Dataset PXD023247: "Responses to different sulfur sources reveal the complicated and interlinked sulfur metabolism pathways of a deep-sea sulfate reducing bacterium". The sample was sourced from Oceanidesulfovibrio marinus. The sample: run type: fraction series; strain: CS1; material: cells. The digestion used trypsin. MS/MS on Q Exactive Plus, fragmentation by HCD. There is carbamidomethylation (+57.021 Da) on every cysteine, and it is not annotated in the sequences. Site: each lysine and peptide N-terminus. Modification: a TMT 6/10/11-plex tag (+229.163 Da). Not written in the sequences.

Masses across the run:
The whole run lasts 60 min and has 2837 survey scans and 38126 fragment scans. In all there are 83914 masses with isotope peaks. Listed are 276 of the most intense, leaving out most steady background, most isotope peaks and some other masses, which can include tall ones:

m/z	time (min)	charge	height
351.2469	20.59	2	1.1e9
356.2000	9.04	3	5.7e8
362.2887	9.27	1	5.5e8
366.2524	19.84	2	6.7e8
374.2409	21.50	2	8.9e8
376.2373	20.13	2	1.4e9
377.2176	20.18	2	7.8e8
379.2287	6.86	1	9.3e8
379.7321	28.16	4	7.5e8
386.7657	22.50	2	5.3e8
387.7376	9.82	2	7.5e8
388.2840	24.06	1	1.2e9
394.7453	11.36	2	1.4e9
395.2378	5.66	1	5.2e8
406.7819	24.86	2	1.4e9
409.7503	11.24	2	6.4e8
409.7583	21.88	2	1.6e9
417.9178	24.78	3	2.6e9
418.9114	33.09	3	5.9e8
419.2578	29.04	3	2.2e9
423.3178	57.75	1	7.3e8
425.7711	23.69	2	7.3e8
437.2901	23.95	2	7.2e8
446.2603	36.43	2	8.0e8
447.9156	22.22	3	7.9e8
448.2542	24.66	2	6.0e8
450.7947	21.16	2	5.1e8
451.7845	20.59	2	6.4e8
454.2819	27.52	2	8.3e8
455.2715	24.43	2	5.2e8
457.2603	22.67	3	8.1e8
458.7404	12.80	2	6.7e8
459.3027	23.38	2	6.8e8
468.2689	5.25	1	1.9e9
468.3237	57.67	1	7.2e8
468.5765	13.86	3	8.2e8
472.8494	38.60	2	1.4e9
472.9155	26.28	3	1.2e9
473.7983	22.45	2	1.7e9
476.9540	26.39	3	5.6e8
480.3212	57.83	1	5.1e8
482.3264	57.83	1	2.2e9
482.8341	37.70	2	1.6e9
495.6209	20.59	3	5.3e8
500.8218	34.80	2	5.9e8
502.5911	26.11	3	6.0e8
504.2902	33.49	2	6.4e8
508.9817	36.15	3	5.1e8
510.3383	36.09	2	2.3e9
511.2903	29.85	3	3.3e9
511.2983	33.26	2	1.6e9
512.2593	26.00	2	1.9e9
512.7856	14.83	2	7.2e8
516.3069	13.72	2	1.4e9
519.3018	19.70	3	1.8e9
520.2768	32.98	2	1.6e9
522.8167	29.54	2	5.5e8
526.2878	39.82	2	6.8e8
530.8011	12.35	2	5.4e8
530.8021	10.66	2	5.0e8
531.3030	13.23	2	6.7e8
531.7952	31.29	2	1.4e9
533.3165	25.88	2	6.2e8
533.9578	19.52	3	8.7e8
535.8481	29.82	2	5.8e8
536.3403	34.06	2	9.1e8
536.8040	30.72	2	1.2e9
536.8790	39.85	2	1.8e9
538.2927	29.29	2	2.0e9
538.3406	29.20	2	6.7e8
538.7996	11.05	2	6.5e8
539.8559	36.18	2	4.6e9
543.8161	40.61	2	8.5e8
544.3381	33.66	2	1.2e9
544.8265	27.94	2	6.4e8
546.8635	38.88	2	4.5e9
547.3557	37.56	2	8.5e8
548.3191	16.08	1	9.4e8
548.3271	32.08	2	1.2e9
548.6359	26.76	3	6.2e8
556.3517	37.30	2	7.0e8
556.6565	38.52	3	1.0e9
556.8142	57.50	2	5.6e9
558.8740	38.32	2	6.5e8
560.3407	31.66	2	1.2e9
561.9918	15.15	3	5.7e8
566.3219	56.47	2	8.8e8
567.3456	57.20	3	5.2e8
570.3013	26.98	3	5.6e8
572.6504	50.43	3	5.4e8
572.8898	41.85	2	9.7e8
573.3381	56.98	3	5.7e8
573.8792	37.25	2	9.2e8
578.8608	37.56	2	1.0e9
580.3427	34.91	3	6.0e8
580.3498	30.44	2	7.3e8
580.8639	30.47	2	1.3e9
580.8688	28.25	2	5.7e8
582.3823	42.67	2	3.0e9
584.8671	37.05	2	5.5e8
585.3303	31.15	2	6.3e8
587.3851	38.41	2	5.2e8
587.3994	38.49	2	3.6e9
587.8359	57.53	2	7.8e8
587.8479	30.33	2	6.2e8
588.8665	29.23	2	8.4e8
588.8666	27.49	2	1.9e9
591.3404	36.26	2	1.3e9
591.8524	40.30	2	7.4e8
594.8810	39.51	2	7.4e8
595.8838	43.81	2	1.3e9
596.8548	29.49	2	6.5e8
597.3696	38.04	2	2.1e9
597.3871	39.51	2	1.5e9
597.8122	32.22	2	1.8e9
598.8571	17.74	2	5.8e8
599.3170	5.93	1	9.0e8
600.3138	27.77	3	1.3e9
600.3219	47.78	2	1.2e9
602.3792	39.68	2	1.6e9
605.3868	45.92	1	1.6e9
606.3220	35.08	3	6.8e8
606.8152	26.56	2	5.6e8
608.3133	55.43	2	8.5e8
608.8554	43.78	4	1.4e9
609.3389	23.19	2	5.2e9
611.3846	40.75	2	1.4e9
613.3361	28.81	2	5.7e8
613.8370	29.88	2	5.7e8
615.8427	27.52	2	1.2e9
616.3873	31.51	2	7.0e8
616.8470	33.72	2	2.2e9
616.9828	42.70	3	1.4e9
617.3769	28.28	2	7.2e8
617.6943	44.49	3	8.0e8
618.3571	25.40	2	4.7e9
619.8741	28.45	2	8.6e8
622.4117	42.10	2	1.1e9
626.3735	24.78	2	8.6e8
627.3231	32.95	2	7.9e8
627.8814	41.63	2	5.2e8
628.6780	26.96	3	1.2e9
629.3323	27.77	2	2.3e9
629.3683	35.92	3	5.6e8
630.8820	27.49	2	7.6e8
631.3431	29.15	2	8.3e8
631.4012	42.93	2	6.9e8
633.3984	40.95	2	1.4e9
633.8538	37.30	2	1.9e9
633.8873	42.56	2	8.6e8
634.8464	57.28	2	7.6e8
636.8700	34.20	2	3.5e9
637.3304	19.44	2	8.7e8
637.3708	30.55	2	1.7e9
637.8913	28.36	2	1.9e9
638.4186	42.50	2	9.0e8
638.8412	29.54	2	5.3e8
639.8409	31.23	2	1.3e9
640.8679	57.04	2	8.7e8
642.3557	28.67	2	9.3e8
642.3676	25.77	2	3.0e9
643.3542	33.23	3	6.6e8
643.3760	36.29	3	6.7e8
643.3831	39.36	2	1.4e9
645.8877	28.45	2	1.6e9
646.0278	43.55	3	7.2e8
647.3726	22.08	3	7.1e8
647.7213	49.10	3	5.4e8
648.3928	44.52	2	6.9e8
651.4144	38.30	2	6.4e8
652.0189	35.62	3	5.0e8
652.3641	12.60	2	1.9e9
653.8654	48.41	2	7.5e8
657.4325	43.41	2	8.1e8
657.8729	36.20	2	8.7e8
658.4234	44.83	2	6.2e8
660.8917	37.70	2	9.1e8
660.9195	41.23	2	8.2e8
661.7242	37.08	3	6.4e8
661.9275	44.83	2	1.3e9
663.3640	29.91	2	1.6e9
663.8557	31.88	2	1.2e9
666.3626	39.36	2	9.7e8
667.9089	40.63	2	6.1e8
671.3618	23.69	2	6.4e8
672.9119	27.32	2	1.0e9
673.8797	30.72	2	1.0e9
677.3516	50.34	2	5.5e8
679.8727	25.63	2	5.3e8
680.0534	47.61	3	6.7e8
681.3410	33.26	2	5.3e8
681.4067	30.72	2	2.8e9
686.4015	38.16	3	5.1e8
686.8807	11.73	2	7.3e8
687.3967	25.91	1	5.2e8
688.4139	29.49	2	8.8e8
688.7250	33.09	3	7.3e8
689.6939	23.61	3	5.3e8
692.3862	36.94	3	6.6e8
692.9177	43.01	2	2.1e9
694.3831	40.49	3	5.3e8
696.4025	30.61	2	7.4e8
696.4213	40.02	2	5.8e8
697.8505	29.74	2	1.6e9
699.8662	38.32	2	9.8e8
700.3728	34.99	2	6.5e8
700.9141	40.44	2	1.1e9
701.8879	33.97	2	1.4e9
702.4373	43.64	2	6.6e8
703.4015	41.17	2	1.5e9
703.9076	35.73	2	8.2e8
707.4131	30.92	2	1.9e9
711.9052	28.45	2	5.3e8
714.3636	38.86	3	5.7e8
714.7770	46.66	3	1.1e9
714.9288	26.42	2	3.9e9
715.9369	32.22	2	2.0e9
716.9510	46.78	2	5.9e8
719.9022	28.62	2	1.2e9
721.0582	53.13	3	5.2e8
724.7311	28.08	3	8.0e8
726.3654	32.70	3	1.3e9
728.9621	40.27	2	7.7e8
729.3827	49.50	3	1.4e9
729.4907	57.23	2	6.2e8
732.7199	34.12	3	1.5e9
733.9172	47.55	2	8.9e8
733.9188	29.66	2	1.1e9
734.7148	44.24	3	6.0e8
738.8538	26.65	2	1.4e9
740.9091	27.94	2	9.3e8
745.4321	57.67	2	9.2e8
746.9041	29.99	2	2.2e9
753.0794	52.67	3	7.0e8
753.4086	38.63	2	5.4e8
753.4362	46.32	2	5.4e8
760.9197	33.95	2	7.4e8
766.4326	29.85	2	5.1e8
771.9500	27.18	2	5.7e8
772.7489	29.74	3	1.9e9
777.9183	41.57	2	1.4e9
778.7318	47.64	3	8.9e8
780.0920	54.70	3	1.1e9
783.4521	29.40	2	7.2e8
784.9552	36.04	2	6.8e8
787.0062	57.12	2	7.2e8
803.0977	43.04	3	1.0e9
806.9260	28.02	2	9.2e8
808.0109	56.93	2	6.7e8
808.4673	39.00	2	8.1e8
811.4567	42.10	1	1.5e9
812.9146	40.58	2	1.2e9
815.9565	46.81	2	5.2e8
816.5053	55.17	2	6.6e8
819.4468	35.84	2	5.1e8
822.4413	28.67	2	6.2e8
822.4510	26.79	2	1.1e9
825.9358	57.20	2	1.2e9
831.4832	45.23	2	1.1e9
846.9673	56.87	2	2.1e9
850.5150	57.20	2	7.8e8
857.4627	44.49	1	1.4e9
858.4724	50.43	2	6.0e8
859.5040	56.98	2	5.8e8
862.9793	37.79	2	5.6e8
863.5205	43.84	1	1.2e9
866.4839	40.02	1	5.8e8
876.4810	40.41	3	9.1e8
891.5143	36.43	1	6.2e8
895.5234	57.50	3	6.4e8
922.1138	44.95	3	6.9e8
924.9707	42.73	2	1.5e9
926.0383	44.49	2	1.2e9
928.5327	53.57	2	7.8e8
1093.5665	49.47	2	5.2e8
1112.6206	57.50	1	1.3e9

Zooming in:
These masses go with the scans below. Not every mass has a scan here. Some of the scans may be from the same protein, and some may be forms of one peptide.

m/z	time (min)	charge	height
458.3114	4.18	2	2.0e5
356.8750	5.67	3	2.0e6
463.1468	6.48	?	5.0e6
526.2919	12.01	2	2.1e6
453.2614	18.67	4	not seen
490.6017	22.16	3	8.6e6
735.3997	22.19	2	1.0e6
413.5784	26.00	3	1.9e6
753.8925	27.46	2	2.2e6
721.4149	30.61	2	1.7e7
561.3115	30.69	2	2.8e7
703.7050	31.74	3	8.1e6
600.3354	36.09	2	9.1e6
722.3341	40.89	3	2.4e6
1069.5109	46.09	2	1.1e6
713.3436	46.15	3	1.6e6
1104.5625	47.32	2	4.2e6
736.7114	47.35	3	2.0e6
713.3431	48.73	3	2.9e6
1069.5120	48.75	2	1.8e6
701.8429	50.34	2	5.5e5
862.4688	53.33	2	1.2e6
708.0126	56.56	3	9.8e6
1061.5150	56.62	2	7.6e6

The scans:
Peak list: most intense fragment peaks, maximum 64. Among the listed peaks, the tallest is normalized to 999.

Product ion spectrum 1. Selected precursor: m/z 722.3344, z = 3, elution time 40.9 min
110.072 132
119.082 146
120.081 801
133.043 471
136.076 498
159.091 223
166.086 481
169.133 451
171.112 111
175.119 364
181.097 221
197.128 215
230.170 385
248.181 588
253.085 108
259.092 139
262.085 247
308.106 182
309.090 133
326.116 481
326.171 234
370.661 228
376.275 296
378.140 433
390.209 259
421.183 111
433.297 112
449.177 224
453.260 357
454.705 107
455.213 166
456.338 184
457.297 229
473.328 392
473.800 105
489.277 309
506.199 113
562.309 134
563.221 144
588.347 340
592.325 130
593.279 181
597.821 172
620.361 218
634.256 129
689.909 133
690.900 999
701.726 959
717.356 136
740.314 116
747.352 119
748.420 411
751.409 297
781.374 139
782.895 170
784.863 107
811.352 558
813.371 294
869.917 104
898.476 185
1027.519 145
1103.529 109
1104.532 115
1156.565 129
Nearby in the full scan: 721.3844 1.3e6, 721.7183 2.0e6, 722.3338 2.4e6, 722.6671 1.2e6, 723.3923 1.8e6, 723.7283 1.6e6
Interpretation: unknown

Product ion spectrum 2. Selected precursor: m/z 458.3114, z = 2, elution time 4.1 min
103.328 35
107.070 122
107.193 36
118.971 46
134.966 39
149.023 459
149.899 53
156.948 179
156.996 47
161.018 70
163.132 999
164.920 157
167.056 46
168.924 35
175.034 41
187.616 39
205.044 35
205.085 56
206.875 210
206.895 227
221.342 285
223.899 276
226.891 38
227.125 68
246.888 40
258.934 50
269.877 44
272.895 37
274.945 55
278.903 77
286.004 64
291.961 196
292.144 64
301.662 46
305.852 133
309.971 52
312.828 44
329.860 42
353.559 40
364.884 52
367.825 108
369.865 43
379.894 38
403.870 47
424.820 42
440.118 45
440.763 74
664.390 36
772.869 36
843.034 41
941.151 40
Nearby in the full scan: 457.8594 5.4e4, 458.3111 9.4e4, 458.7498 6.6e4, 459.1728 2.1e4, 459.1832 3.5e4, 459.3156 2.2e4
Interpretation: no reliable match

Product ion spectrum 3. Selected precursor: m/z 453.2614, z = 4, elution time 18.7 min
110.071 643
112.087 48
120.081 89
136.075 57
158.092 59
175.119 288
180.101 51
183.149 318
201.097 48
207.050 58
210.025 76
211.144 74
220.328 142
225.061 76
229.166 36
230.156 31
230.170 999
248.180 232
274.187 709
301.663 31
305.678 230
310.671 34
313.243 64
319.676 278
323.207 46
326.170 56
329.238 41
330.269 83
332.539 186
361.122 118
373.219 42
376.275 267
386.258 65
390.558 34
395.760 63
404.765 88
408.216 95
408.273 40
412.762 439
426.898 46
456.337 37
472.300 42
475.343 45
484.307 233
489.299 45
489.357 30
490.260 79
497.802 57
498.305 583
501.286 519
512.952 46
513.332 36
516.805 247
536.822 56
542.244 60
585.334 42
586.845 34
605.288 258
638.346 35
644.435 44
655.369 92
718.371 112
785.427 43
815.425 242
Interpretation: VGDHKPIDTDVR
Match confidence: firm
Ions assigned:
175.119  y(1)
274.187  y(2)
490.260  y(4)
605.288  y(5)
718.371  y(6)
815.425  y(7)
408.216  y(7)++
586.845  y(8)++
655.369  y(9)++
329.238  b(1)
386.258  b(2)
501.286  b(3)
638.346  b(4)
319.676  b(4)++
498.305  b(5)++
332.539  b(5)+++
512.952  b(10)+++
158.092  y(1)-NH3
310.671  b(4)-H2O++
489.299  b(5)-H2O++
183.149  int(PI-CO)
211.144  int(PI)
326.170  int(PID)
542.244  int(PIDTD)
110.071  H immonium
112.087  R-NH3 immonium
230.170  whole tag

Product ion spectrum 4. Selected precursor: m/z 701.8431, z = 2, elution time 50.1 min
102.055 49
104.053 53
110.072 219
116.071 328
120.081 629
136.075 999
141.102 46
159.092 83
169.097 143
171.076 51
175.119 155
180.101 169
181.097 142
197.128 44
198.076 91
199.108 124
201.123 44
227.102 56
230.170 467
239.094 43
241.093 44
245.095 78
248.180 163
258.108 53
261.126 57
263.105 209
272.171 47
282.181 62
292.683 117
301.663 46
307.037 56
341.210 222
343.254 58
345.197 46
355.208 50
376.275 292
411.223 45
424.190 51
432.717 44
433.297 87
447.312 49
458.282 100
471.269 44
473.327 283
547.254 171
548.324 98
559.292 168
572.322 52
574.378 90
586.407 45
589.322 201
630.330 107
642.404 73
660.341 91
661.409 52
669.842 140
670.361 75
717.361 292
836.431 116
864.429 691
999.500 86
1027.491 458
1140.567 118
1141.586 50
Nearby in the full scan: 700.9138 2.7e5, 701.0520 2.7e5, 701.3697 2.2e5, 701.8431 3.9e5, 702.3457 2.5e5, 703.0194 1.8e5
Interpretation: DSDIGFYLM(ox)P
Match confidence: firm
Ions assigned:
116.071  y(1)
263.105  y(2)
345.197  b(1)
547.254  b(3)
660.341  b(4)
717.361  b(5)
864.429  b(6)
1027.491  b(7)
1140.567  b(8)
199.108  y(2)-CH4SO
245.095  y(2)-H2O
836.431  a(6)
999.500  a(7)
669.842  parent-CH4SO++
261.126  int(LM(ox))
424.190  int(YLM(ox))
104.053  M immonium
120.081  F immonium
136.075  Y immonium
230.170  whole tag

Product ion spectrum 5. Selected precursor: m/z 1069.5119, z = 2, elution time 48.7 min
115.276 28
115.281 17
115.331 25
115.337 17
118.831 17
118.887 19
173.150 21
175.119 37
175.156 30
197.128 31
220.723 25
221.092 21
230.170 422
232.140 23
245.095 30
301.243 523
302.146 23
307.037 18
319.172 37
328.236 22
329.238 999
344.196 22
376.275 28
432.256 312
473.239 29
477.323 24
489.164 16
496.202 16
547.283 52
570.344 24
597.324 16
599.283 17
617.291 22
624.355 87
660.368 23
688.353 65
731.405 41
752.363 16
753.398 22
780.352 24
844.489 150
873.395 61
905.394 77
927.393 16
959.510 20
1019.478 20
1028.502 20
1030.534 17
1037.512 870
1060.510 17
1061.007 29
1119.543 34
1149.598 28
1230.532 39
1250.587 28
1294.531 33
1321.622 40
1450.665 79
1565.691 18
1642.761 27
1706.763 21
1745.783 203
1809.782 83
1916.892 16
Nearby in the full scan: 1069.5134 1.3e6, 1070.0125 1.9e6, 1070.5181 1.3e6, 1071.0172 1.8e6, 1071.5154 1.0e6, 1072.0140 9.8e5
Interpretation: VPM(ox)DEAMCDIALDLSGR
Match confidence: firm
Ions assigned:
175.119  y(1)
232.140  y(2)
319.172  y(3)
432.256  y(4)
547.283  y(5)
660.368  y(6)
731.405  y(7)
844.489  y(8)
959.510  y(9)
1119.543  y(10)
1250.587  y(11)
1321.622  y(12)
1450.665  y(13)
1565.691  y(14)
1809.782  y(16)
905.394  y(16)++
329.238  b(1)
688.353  b(4)
1019.478  b(7)
1294.531  b(9)
1706.763  b(13)
302.146  y(3)-NH3
1745.783  y(16)-CH4SO
873.395  y(16)-CH4SO++
624.355  b(4)-CH4SO
753.398  b(5)-CH4SO
1230.532  b(9)-CH4SO
1642.761  b(13)-CH4SO
301.243  a(1)
1037.512  parent-CH4SO++
1060.510  parent-H2O++
245.095  int(PM(ox))
489.164  int(PM(ox)DE)
230.170  whole tag
1061.007  parent-H2O++ M+1

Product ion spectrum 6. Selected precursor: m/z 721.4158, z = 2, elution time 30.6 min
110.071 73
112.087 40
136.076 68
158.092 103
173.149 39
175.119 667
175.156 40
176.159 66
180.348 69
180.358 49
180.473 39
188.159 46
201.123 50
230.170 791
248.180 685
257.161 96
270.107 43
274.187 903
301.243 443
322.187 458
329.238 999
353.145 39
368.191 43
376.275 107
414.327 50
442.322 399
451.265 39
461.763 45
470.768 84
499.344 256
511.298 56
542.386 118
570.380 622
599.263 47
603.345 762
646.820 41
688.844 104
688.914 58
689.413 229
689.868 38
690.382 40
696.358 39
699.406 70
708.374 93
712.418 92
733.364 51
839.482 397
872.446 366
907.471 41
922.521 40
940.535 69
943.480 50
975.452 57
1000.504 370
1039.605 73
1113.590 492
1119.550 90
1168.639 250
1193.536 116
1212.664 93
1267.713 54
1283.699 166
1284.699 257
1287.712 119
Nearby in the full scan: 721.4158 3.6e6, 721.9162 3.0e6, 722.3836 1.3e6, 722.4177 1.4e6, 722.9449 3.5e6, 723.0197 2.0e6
Interpretation: VIGAPGDTVEVR
Match confidence: firm
Ions assigned:
175.119  y(1)
274.187  y(2)
603.345  y(5)
872.446  y(8)
943.480  y(9)
1000.504  y(10)
1113.590  y(11)
329.238  b(1)
442.322  b(2)
499.344  b(3)
570.380  b(4)
839.482  b(7)
940.535  b(8)
1039.605  b(9)
1168.639  b(10)
1267.713  b(11)
158.092  y(1)-NH3
257.161  y(2)-NH3
922.521  b(8)-H2O
301.243  a(1)
414.327  a(2)
542.386  a(4)
201.123  int(TV)
270.107  int(PGD)
599.263  int(PGDTVE)
112.087  R-NH3 immonium
230.170  whole tag

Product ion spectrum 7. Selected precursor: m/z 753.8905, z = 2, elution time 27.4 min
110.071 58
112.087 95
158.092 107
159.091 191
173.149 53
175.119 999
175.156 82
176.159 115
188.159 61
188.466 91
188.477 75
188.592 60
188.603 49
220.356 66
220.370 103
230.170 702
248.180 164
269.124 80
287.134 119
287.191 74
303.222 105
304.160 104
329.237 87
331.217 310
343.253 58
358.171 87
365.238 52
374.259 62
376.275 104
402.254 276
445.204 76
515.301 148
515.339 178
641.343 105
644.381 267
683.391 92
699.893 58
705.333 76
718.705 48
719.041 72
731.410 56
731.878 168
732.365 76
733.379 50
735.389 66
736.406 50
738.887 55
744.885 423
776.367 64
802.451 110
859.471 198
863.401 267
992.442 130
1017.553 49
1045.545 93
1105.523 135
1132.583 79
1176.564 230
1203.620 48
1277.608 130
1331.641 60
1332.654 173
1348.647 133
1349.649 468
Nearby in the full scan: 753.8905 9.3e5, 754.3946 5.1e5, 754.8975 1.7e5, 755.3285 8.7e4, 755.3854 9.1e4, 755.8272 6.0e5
Interpretation: TALESAGWSAER
Match confidence: firm
Ions assigned:
175.119  y(1)
304.160  y(2)
705.333  y(6)
776.367  y(7)
863.401  y(8)
992.442  y(9)
1105.523  y(10)
1176.564  y(11)
331.217  b(1)
402.254  b(2)
515.339  b(3)
644.381  b(4)
731.410  b(5)
802.451  b(6)
859.471  b(7)
1045.545  b(8)
1132.583  b(9)
1203.620  b(10)
1332.654  b(11)
158.092  y(1)-NH3
287.134  y(2)-NH3
358.171  y(3)-NH3
445.204  y(4)-NH3
303.222  a(1)
374.259  a(2)
1017.553  a(8)
744.885  parent-H2O++
112.087  R-NH3 immonium
159.091  W immonium
230.170  whole tag

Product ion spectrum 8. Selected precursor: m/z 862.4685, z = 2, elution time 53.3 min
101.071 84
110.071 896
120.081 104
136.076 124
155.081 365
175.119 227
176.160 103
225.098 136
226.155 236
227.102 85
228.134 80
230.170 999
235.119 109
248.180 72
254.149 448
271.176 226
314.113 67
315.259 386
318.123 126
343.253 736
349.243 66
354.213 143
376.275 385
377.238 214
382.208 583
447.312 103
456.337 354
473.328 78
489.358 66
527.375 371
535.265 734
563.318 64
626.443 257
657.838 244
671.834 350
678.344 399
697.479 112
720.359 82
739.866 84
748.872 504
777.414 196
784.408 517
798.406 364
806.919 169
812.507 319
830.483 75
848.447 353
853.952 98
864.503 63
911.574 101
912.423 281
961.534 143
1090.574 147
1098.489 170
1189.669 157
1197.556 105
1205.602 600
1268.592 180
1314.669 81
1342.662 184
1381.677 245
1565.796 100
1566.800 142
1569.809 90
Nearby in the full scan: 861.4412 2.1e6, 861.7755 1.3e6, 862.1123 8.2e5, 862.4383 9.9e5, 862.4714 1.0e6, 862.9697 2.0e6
Interpretation: ILAVADVYDSLCR
Match confidence: firm
Ions assigned:
175.119  y(1)
535.265  y(4)
912.423  y(7)
1098.489  y(9)
1197.556  y(10)
1268.592  y(11)
1381.677  y(12)
343.253  b(1)
456.337  b(2)
527.375  b(3)
626.443  b(4)
697.479  b(5)
812.507  b(6)
911.574  b(7)
1189.669  b(9)
318.123  y(2)-NH3
315.259  a(1)
853.952  parent-NH3++
136.076  Y immonium
230.170  whole tag

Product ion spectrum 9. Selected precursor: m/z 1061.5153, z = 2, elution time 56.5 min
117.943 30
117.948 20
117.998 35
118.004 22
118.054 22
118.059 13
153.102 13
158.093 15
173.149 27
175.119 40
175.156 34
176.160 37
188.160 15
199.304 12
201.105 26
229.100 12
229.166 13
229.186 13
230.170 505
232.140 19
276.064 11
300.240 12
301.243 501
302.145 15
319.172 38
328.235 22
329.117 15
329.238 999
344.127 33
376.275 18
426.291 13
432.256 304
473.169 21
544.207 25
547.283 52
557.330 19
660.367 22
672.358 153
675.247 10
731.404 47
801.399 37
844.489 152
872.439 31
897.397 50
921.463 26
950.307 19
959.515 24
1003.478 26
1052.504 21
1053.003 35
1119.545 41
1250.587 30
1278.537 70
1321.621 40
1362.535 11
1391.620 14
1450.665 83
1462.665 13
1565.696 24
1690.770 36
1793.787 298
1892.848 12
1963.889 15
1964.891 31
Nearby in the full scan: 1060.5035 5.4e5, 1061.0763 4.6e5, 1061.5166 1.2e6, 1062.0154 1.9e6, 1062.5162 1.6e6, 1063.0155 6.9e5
Relative to scan 5, the neutral mass is about 15.99 Da lighter. Shared peaks include scan 5's y(7), y(8), y(9), y(10), y(11), y(12), y(13) and y(14). Moved by the same mass: that scan's b(4) to 672.358, b(7) to 1003.478, b(9) to 1278.537, b(13) to 1690.770, y(16) to 1793.787.
Interpretation: VPMDEAMCDIALDLSGR
Match confidence: firm
Ions assigned:
175.119  y(1)
232.140  y(2)
319.172  y(3)
432.256  y(4)
547.283  y(5)
660.367  y(6)
731.404  y(7)
844.489  y(8)
959.515  y(9)
1119.545  y(10)
1250.587  y(11)
1321.621  y(12)
1450.665  y(13)
1565.696  y(14)
1793.787  y(16)
897.397  y(16)++
329.238  b(1)
426.291  b(2)
557.330  b(3)
672.358  b(4)
801.399  b(5)
872.439  b(6)
1003.478  b(7)
1278.537  b(9)
1391.620  b(10)
1462.665  b(11)
1690.770  b(13)
158.093  y(1)-NH3
302.145  y(3)-NH3
301.243  a(1)
1052.504  parent-H2O++
1053.003  parent-NH3++
201.105  int(PM-CO)
229.100  int(PM)
276.064  int(CD)
344.127  int(PMD)
473.169  int(PMDE)
544.207  int(PMDEA)
675.247  int(PMDEAM)
230.170  whole tag

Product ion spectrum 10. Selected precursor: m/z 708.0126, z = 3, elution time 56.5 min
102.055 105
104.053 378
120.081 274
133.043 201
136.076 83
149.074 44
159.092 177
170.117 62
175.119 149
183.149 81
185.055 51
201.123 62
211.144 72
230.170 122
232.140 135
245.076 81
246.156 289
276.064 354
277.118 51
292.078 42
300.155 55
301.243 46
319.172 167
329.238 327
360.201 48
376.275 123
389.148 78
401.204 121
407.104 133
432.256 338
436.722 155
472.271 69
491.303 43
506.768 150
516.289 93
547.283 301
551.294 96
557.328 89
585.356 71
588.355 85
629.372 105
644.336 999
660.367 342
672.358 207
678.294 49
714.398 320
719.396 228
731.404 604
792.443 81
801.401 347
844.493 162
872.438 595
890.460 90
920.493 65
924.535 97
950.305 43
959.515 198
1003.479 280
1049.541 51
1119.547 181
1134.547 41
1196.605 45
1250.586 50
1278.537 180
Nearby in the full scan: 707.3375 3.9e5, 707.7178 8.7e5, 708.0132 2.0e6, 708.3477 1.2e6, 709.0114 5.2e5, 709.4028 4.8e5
Same neutral mass as scan 9, at another charge and at about the same time. Recurring here: scan 9's y(4), y(5), y(6), y(7), y(8), y(9), y(10) and y(11).
Interpretation: VPMDEAMCDIALDLSGR
Match confidence: firm
Ions assigned:
175.119  y(1)
232.140  y(2)
319.172  y(3)
432.256  y(4)
547.283  y(5)
660.367  y(6)
731.404  y(7)
844.493  y(8)
959.515  y(9)
1119.547  y(10)
1250.586  y(11)
329.238  b(1)
557.328  b(3)
672.358  b(4)
801.401  b(5)
872.438  b(6)
1003.479  b(7)
1278.537  b(9)
301.243  a(1)
201.123  int(LS)
245.076  int(DE)
276.064  int(CD)
292.078  int(MC)
300.155  int(DIA)
389.148  int(CDI)
407.104  int(MCD)
102.055  E immonium
104.053  M immonium
133.043  C(cam) immonium
230.170  whole tag

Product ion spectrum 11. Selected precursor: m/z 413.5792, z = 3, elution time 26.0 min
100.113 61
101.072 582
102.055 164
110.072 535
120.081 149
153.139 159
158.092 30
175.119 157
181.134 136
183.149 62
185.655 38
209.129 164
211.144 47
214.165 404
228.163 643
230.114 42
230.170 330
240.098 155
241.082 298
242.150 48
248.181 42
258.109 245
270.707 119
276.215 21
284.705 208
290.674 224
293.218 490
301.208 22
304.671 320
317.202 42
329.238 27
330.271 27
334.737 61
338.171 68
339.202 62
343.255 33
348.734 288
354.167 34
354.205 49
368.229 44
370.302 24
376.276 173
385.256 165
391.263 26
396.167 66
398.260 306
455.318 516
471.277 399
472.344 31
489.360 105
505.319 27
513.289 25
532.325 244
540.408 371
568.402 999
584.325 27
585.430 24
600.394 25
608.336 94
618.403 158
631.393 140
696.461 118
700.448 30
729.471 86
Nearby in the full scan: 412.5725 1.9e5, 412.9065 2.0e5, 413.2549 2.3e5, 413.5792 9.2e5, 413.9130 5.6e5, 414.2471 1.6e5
Interpretation: SPGHVFPLR
Match confidence: firm
Ions assigned:
175.119  y(1)
385.256  y(3)
532.325  y(4)
631.393  y(5)
317.202  b(1)
471.277  b(3)
608.336  b(4)
304.671  b(4)++
354.205  b(5)++
158.092  y(1)-NH3
368.229  y(3)-NH3
110.072  H immonium
120.081  F immonium
230.170  whole tag

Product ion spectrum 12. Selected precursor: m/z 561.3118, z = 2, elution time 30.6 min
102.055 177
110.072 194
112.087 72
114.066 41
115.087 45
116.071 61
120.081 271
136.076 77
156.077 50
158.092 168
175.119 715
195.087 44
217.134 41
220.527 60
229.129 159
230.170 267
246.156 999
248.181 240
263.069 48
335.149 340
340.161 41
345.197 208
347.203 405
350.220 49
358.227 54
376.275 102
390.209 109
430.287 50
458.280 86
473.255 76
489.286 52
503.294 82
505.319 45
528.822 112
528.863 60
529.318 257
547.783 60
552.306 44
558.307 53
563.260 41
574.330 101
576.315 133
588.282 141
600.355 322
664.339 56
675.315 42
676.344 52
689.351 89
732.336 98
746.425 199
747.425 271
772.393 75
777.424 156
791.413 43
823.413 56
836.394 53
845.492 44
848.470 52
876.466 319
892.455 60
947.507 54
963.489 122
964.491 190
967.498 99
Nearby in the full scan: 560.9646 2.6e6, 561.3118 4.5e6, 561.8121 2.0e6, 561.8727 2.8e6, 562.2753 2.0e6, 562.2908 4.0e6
Interpretation: DLAAFEAR
Match confidence: firm
Ions assigned:
175.119  y(1)
246.156  y(2)
664.339  y(6)
777.424  y(7)
345.197  b(1)
458.280  b(2)
529.318  b(3)
600.355  b(4)
747.425  b(5)
876.466  b(6)
947.507  b(7)
158.092  y(1)-NH3
229.129  y(2)-NH3
430.287  a(2)
848.470  a(6)
552.306  parent-H2O++
102.055  E immonium
112.087  R-NH3 immonium
120.081  F immonium
230.170  whole tag

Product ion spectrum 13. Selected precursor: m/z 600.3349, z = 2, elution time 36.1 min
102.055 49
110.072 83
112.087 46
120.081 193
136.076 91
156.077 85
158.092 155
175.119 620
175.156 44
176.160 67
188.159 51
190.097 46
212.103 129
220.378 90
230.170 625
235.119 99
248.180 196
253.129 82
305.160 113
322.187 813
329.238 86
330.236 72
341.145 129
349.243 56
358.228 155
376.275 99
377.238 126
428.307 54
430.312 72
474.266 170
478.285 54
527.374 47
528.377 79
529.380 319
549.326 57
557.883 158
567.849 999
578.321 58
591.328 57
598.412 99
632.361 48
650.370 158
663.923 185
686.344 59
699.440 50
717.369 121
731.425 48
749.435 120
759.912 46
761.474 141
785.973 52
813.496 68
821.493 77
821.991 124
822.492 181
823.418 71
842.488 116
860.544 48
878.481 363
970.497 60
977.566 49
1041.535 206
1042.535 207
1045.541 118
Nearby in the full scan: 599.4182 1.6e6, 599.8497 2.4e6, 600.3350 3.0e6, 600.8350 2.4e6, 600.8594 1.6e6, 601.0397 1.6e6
Interpretation: FTATVEFR
Match confidence: firm
Ions assigned:
175.119  y(1)
322.187  y(2)
377.238  b(1)
478.285  b(2)
549.326  b(3)
650.370  b(4)
749.435  b(5)
878.481  b(6)
158.092  y(1)-NH3
305.160  y(2)-NH3
632.361  b(4)-H2O
731.425  b(5)-H2O
349.243  a(1)
591.328  parent-H2O++
102.055  E immonium
112.087  R-NH3 immonium
120.081  F immonium
230.170  whole tag

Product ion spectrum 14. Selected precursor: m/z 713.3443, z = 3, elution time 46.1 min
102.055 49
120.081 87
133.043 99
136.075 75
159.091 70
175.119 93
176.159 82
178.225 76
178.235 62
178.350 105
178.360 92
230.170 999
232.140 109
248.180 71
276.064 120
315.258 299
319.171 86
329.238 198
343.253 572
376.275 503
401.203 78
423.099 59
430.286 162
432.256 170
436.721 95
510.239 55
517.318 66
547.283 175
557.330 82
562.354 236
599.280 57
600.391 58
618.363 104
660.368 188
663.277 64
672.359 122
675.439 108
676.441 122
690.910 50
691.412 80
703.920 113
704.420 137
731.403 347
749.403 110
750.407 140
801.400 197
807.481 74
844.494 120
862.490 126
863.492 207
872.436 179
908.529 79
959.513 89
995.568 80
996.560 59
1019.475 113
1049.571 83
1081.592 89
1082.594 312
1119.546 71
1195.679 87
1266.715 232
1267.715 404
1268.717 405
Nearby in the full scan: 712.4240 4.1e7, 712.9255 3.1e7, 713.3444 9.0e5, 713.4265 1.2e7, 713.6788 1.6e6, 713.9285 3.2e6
The same neutral mass as scan 5, at another charge, but 3 min earlier. A modification may sit on another residue here, which would move the fragments between the two sites. The peaks in common include scan 5's y(3), y(4), y(5), y(6), y(7), y(8), y(9) and y(10).
Interpretation: VPMDEAM(ox)CDIALDLSGR
Match confidence: firm
Ions assigned:
175.119  y(1)
232.140  y(2)
319.171  y(3)
432.256  y(4)
547.283  y(5)
660.368  y(6)
731.403  y(7)
844.494  y(8)
959.513  y(9)
1119.546  y(10)
329.238  b(1)
557.330  b(3)
672.359  b(4)
801.400  b(5)
872.436  b(6)
1019.475  b(7)
423.099  int(M(ox)CD)
102.055  E immonium
133.043  C(cam) immonium
230.170  whole tag

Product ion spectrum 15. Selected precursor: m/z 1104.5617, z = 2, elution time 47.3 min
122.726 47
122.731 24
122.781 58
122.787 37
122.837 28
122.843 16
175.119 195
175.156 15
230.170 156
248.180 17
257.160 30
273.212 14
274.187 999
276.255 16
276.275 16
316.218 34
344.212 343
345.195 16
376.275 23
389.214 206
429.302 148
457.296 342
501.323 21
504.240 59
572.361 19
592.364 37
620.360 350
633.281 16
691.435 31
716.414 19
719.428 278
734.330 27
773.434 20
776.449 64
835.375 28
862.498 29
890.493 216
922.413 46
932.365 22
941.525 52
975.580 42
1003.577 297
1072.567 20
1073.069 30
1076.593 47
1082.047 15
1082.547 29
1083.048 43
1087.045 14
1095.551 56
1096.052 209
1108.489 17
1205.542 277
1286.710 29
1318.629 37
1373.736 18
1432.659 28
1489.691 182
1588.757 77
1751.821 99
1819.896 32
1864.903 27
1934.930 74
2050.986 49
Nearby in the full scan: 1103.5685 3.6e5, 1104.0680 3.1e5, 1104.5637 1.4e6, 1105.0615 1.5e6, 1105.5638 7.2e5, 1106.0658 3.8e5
Interpretation: NIYVGNLPWSTTEDDVR
Match confidence: firm
Ions assigned:
175.119  y(1)
274.187  y(2)
389.214  y(3)
504.240  y(4)
633.281  y(5)
734.330  y(6)
835.375  y(7)
922.413  y(8)
1108.489  y(9)
1205.542  y(10)
1318.629  y(11)
1432.659  y(12)
1489.691  y(13)
1588.757  y(14)
1751.821  y(15)
1864.903  y(16)
344.212  b(1)
457.296  b(2)
620.360  b(3)
719.428  b(4)
776.449  b(5)
890.493  b(6)
1003.577  b(7)
1286.710  b(9)
1373.736  b(10)
1819.896  b(14)
1934.930  b(15)
257.160  y(2)-NH3
316.218  a(1)
429.302  a(2)
592.364  a(3)
691.435  a(4)
862.498  a(6)
975.580  a(7)
1095.551  parent-H2O++
1096.052  parent-NH3++
230.170  whole tag

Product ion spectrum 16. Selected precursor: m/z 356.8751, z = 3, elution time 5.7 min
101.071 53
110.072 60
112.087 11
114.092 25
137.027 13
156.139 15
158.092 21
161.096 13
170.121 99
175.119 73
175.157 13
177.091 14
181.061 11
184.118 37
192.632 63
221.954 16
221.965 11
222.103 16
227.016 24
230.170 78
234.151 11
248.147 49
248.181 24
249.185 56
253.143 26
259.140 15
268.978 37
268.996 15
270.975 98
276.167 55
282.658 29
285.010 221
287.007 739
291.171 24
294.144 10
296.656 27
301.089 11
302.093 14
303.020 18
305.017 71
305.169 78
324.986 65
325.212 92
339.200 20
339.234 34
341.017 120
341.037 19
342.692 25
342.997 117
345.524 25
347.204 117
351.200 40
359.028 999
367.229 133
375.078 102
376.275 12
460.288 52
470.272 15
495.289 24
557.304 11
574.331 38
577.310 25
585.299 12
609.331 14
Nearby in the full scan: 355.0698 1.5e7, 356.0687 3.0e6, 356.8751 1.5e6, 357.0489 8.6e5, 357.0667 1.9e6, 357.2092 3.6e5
Interpretation: HQNLATR
Match confidence: firm
Ions assigned:
175.119  y(1)
276.167  y(2)
347.204  y(3)
460.288  y(4)
574.331  y(5)
367.229  b(1)
184.118  b(1)++
495.289  b(2)
248.147  b(2)++
609.331  b(3)
305.169  b(3)++
158.092  y(1)-NH3
259.140  y(2)-NH3
557.304  y(5)-NH3
342.692  y(6)-H2O++
296.656  b(3)-NH3++
339.234  a(1)
351.200  parent-NH3+++
101.071  Q immonium
110.072  H immonium
112.087  R-NH3 immonium
230.170  whole tag

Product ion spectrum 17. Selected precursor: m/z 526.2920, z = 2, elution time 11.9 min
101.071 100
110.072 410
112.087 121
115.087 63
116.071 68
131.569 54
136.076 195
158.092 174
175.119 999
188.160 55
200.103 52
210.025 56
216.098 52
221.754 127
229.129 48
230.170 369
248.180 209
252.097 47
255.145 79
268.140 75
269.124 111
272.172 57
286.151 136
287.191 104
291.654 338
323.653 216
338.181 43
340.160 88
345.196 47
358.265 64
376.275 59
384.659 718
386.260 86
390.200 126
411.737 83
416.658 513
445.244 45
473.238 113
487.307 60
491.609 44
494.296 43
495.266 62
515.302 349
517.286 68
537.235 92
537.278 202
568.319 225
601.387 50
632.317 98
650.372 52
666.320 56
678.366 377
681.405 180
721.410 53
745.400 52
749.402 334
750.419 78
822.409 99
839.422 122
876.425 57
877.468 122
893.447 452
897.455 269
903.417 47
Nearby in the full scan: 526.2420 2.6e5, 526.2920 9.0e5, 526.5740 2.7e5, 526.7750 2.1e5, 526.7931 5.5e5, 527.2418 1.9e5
Interpretation: GVEYAQR
Match confidence: firm
Ions assigned:
175.119  y(1)
537.278  y(4)
666.320  y(5)
287.191  b(1)
386.260  b(2)
515.302  b(3)
678.366  b(4)
749.402  b(5)
877.468  b(6)
158.092  y(1)-NH3
286.151  y(2)-NH3
358.265  a(2)
487.307  a(3)
650.372  a(4)
721.410  a(5)
517.286  parent-H2O++
101.071  Q immonium
112.087  R-NH3 immonium
136.076  Y immonium
230.170  whole tag

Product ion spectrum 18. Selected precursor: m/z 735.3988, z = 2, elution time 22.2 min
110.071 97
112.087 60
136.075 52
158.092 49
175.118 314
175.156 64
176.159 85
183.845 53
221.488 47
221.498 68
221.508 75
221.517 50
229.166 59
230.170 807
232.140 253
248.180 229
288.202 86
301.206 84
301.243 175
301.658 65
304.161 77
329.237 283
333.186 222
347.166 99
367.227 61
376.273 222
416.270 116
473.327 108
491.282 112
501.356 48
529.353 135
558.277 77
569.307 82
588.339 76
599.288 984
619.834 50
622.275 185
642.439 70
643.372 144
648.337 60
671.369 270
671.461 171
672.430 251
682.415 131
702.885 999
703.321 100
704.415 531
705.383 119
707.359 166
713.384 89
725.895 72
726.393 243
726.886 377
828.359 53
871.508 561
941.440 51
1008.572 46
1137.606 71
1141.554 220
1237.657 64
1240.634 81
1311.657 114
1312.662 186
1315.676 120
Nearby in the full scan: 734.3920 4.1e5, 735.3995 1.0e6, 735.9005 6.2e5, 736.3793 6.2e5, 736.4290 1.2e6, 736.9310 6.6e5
Interpretation: VSLINDHETGR
Match confidence: firm
Ions assigned:
175.118  y(1)
232.140  y(2)
333.186  y(3)
599.288  y(5)
828.359  y(7)
941.440  y(8)
1141.554  y(10)
329.237  b(1)
416.270  b(2)
529.353  b(3)
642.439  b(4)
871.508  b(6)
1008.572  b(7)
1137.606  b(8)
569.307  b(8)++
619.834  b(9)++
648.337  b(10)++
158.092  y(1)-NH3
301.243  a(1)
501.356  a(3)
726.393  parent-H2O++
726.886  parent-NH3++
110.071  H immonium
112.087  R-NH3 immonium
230.170  whole tag

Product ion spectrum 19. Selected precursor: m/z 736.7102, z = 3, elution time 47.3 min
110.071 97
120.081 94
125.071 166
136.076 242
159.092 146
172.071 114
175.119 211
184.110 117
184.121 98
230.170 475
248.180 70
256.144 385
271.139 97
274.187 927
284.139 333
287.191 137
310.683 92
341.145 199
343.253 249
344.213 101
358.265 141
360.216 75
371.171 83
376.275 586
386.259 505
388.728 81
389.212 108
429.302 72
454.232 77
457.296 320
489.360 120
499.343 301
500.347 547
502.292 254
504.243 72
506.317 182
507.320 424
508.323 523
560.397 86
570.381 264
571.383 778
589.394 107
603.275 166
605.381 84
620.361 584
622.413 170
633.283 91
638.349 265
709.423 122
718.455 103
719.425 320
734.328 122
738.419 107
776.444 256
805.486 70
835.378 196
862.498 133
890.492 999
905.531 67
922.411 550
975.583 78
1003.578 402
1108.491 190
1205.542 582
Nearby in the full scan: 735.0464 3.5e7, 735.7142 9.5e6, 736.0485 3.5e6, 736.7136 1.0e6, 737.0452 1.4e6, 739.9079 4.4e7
The same neutral mass as scan 15, at another charge and at about the same time. Shared peaks include that scan's y(3), y(4), y(5), y(6), y(7), y(8), y(9) and y(10).
Interpretation: NIYVGNLPWSTTEDDVR
Match confidence: firm
Ions assigned:
175.119  y(1)
274.187  y(2)
389.212  y(3)
504.243  y(4)
633.283  y(5)
734.328  y(6)
835.378  y(7)
922.411  y(8)
1108.491  y(9)
1205.542  y(10)
603.275  y(10)++
344.213  b(1)
457.296  b(2)
620.361  b(3)
719.425  b(4)
776.444  b(5)
890.492  b(6)
1003.578  b(7)
429.302  a(2)
862.498  a(6)
975.583  a(7)
172.071  int(GN)
256.144  int(PW-CO)
271.139  int(VGN)
284.139  int(PW)
371.171  int(PWS)
136.076  Y immonium
159.092  W immonium
230.170  whole tag

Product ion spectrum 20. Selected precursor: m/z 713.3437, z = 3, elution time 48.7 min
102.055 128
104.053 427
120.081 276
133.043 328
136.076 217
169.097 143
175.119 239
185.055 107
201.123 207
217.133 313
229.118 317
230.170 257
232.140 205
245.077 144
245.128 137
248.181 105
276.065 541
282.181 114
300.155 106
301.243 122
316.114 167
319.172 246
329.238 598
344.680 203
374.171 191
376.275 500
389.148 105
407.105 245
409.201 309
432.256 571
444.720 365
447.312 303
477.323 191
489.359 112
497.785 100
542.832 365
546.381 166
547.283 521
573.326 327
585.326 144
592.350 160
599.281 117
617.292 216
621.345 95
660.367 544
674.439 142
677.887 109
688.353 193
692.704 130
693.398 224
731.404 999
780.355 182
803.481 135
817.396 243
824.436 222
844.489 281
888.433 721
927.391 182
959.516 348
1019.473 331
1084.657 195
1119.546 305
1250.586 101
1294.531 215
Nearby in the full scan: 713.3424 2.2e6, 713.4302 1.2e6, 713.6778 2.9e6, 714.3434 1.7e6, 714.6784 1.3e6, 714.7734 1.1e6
The same neutral mass as scan 5, in a different charge state and at about the same time. The peaks in common include scan 5's y(4), y(5), y(6), y(7), y(8), y(9), y(10) and y(11).
Interpretation: VPM(ox)DEAMCDIALDLSGR
Match confidence: firm
Ions assigned:
175.119  y(1)
232.140  y(2)
319.172  y(3)
432.256  y(4)
547.283  y(5)
660.367  y(6)
731.404  y(7)
844.489  y(8)
959.516  y(9)
1119.546  y(10)
1250.586  y(11)
329.238  b(1)
573.326  b(3)
688.353  b(4)
817.396  b(5)
888.433  b(6)
1019.473  b(7)
1294.531  b(9)
824.436  b(6)-CH4SO
301.243  a(1)
201.123  int(LS)
229.118  int(DI)
245.077  int(DE)
276.065  int(CD)
300.155  int(DIA)
316.114  int(DEA)
389.148  int(CDI)
407.105  int(MCD)
102.055  E immonium
104.053  M immonium
133.043  C(cam) immonium
230.170  whole tag

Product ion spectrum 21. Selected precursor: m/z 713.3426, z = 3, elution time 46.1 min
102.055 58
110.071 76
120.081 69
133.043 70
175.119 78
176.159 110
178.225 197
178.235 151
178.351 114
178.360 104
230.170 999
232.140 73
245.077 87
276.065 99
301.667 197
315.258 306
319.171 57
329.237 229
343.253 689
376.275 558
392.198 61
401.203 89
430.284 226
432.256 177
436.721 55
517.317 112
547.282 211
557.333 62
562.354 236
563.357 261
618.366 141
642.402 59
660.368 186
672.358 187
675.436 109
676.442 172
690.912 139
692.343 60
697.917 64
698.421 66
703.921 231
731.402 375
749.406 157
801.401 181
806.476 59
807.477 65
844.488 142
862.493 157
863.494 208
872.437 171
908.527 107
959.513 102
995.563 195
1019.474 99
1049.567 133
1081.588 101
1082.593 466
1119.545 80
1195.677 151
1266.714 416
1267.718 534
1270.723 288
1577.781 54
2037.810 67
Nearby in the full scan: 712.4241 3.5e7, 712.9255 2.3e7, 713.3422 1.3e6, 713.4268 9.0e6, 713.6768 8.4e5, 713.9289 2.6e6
The same neutral mass as scan 5, in a different charge state, but 3 min earlier. A modification may sit on another residue here, which would move the fragments between the two sites. Recurring here: that scan's y(3), y(4), y(5), y(6), y(7), y(8), y(9) and y(10).
Interpretation: VPMDEAM(ox)CDIALDLSGR
Match confidence: firm
Ions assigned:
175.119  y(1)
232.140  y(2)
319.171  y(3)
432.256  y(4)
547.282  y(5)
660.368  y(6)
731.402  y(7)
844.488  y(8)
959.513  y(9)
1119.545  y(10)
329.237  b(1)
557.333  b(3)
672.358  b(4)
801.401  b(5)
872.437  b(6)
1019.474  b(7)
102.055  E immonium
133.043  C(cam) immonium
230.170  whole tag

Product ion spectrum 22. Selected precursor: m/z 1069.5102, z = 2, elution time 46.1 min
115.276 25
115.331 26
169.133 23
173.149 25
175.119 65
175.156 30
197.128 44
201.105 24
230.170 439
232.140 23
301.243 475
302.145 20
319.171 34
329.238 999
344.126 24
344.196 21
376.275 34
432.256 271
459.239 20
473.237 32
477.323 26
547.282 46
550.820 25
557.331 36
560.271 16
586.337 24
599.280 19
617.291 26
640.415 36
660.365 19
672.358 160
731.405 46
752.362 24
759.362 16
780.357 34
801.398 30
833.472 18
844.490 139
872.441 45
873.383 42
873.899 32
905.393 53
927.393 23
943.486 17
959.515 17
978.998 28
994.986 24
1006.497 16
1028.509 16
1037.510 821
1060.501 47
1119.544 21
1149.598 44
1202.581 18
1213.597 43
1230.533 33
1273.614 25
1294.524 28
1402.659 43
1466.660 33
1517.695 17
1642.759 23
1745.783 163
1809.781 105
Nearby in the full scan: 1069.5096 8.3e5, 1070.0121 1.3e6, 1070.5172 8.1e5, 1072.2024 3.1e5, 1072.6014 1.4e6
The same neutral mass as scan 21, in a different charge state and at about the same time. The peaks in common include that scan's y(3), y(4), y(5), y(6), y(7), y(8), y(9) and y(10).
Interpretation: VPMDEAM(ox)CDIALDLSGR
Match confidence: firm
Ions assigned:
175.119  y(1)
232.140  y(2)
319.171  y(3)
432.256  y(4)
547.282  y(5)
660.365  y(6)
731.405  y(7)
844.490  y(8)
959.515  y(9)
1119.544  y(10)
560.271  y(10)++
1466.660  y(13)
1809.781  y(16)
905.393  y(16)++
329.238  b(1)
557.331  b(3)
672.358  b(4)
801.398  b(5)
872.441  b(6)
1294.524  b(9)
302.145  y(3)-NH3
1202.581  y(11)-CH4SO
1273.614  y(12)-CH4SO
1402.659  y(13)-CH4SO
1517.695  y(14)-CH4SO
1745.783  y(16)-CH4SO
1230.533  b(9)-CH4SO
1642.759  b(13)-CH4SO
301.243  a(1)
1037.510  parent-CH4SO++
1060.501  parent-H2O++
344.126  int(PMD)
230.170  whole tag

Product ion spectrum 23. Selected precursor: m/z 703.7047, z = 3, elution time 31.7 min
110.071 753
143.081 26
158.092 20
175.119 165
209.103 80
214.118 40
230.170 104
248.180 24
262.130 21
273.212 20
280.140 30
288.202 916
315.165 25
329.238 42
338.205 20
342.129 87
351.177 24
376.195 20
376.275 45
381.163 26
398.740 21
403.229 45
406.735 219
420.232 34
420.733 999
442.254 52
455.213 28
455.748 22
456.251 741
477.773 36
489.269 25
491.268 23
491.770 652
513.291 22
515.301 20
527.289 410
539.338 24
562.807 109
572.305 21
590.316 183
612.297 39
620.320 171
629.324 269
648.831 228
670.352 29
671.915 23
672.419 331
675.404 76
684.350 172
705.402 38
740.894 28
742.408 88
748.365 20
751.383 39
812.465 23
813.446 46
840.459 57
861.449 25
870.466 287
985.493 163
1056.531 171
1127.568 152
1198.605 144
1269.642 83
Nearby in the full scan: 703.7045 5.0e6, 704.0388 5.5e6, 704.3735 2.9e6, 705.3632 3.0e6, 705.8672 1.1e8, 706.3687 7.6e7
Interpretation: VCTIHAAAADGALPEDIR
Match confidence: firm
Ions assigned:
175.119  y(1)
288.202  y(2)
403.229  y(3)
629.324  y(5)
315.165  y(5)++
742.408  y(6)
813.446  y(7)
870.466  y(8)
985.493  y(9)
1056.531  y(10)
1127.568  y(11)
1198.605  y(12)
1269.642  y(13)
329.238  b(1)
489.269  b(2)
590.316  b(3)
840.459  b(5)
420.733  b(5)++
456.251  b(6)++
491.770  b(7)++
527.289  b(8)++
562.807  b(9)++
620.320  b(10)++
648.831  b(11)++
684.350  b(12)++
740.894  b(13)++
158.092  y(1)-NH3
612.297  y(5)-NH3
751.383  y(15)-H2O++
572.305  b(3)-H2O
812.465  a(5)
143.081  int(AA)
209.103  int(HA)
214.118  int(AAA)
280.140  int(HAA)
342.129  int(PED)
351.177  int(HAAA)
455.213  int(LPED)
110.071  H immonium
230.170  whole tag

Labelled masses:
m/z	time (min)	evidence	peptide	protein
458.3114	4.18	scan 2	unknown	-
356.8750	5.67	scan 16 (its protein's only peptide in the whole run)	HQNLATR	cbiA (rests on one peptide)
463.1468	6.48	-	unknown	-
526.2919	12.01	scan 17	GVEYAQR	HD domain-containing protein (A0ABX6NKQ6)
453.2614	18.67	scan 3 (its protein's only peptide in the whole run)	VGDHKPIDTDVR	Sigma-54-dependent Fis family transcriptional regulator (A0A6P1ZEE8) (rests on one peptide)
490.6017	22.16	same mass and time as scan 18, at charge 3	VSLINDHETGR	RNA-binding protein (A0A6P1ZE90)
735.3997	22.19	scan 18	VSLINDHETGR	RNA-binding protein (A0A6P1ZE90)
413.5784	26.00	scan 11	SPGHVFPLR	ribB
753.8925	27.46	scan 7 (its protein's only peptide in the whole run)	TALESAGWSAER	Uncharacterized protein (A0ABX6NA56) (rests on one peptide)
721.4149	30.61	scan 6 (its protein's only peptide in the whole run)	VIGAPGDTVEVR	lepB (rests on one peptide)
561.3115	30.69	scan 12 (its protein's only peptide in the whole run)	DLAAFEAR	phosphoglycerate mutase (2,3-diphosphoglycerate-dependent) (A0ABX6NG47) (rests on one peptide)
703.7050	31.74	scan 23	VCTIHAAAADGALPEDIR	ribB
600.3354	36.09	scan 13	FTATVEFR	PilZ domain-containing protein (A0ABX6NLM9)
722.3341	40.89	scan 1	unknown	-
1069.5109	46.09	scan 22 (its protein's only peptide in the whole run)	VPMDEAM(ox)CDIALDLSGR	hisB (rests on one peptide)
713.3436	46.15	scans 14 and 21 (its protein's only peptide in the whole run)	VPMDEAM(ox)CDIALDLSGR	hisB (rests on one peptide)
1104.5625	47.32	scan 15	NIYVGNLPWSTTEDDVR	RNA-binding protein (A0A6P1ZE90)
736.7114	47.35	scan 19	NIYVGNLPWSTTEDDVR	RNA-binding protein (A0A6P1ZE90)
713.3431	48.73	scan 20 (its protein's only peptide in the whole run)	VPM(ox)DEAMCDIALDLSGR	hisB (rests on one peptide)
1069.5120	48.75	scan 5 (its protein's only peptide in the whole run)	VPM(ox)DEAMCDIALDLSGR	hisB (rests on one peptide)
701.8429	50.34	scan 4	DSDIGFYLM(ox)P	PilZ domain-containing protein (A0ABX6NLM9)
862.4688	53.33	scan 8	ILAVADVYDSLCR	HD domain-containing protein (A0ABX6NKQ6)
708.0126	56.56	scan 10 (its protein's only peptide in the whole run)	VPMDEAMCDIALDLSGR	hisB (rests on one peptide)
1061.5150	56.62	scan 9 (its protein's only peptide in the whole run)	VPMDEAMCDIALDLSGR	hisB (rests on one peptide)

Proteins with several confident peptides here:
- Scans 4 and 13: 2 peptides of PilZ domain-containing protein (E8L03_17400, A0ABX6NLM9). These scans cover residues 54-61 and 150-159 of its 159 residues.
- Scans 8 and 17: 2 peptides of HD domain-containing protein (E8L03_18060, A0ABX6NKQ6). These scans cover residues 186-192 and 526-538 of its 593 residues.
- Scans 11 and 23: 2 peptides of 3,4-dihydroxy-2-butanone 4-phosphate synthase (ribB, A0A6P1ZCE4). These scans cover residues 115-141 of its 228 residues.
- Scans 15, 18 and 19: 2 peptides of RNA-binding protein (DQK91_14255, A0A6P1ZE90). These scans cover residues 4-20 and 32-42 of its 87 residues.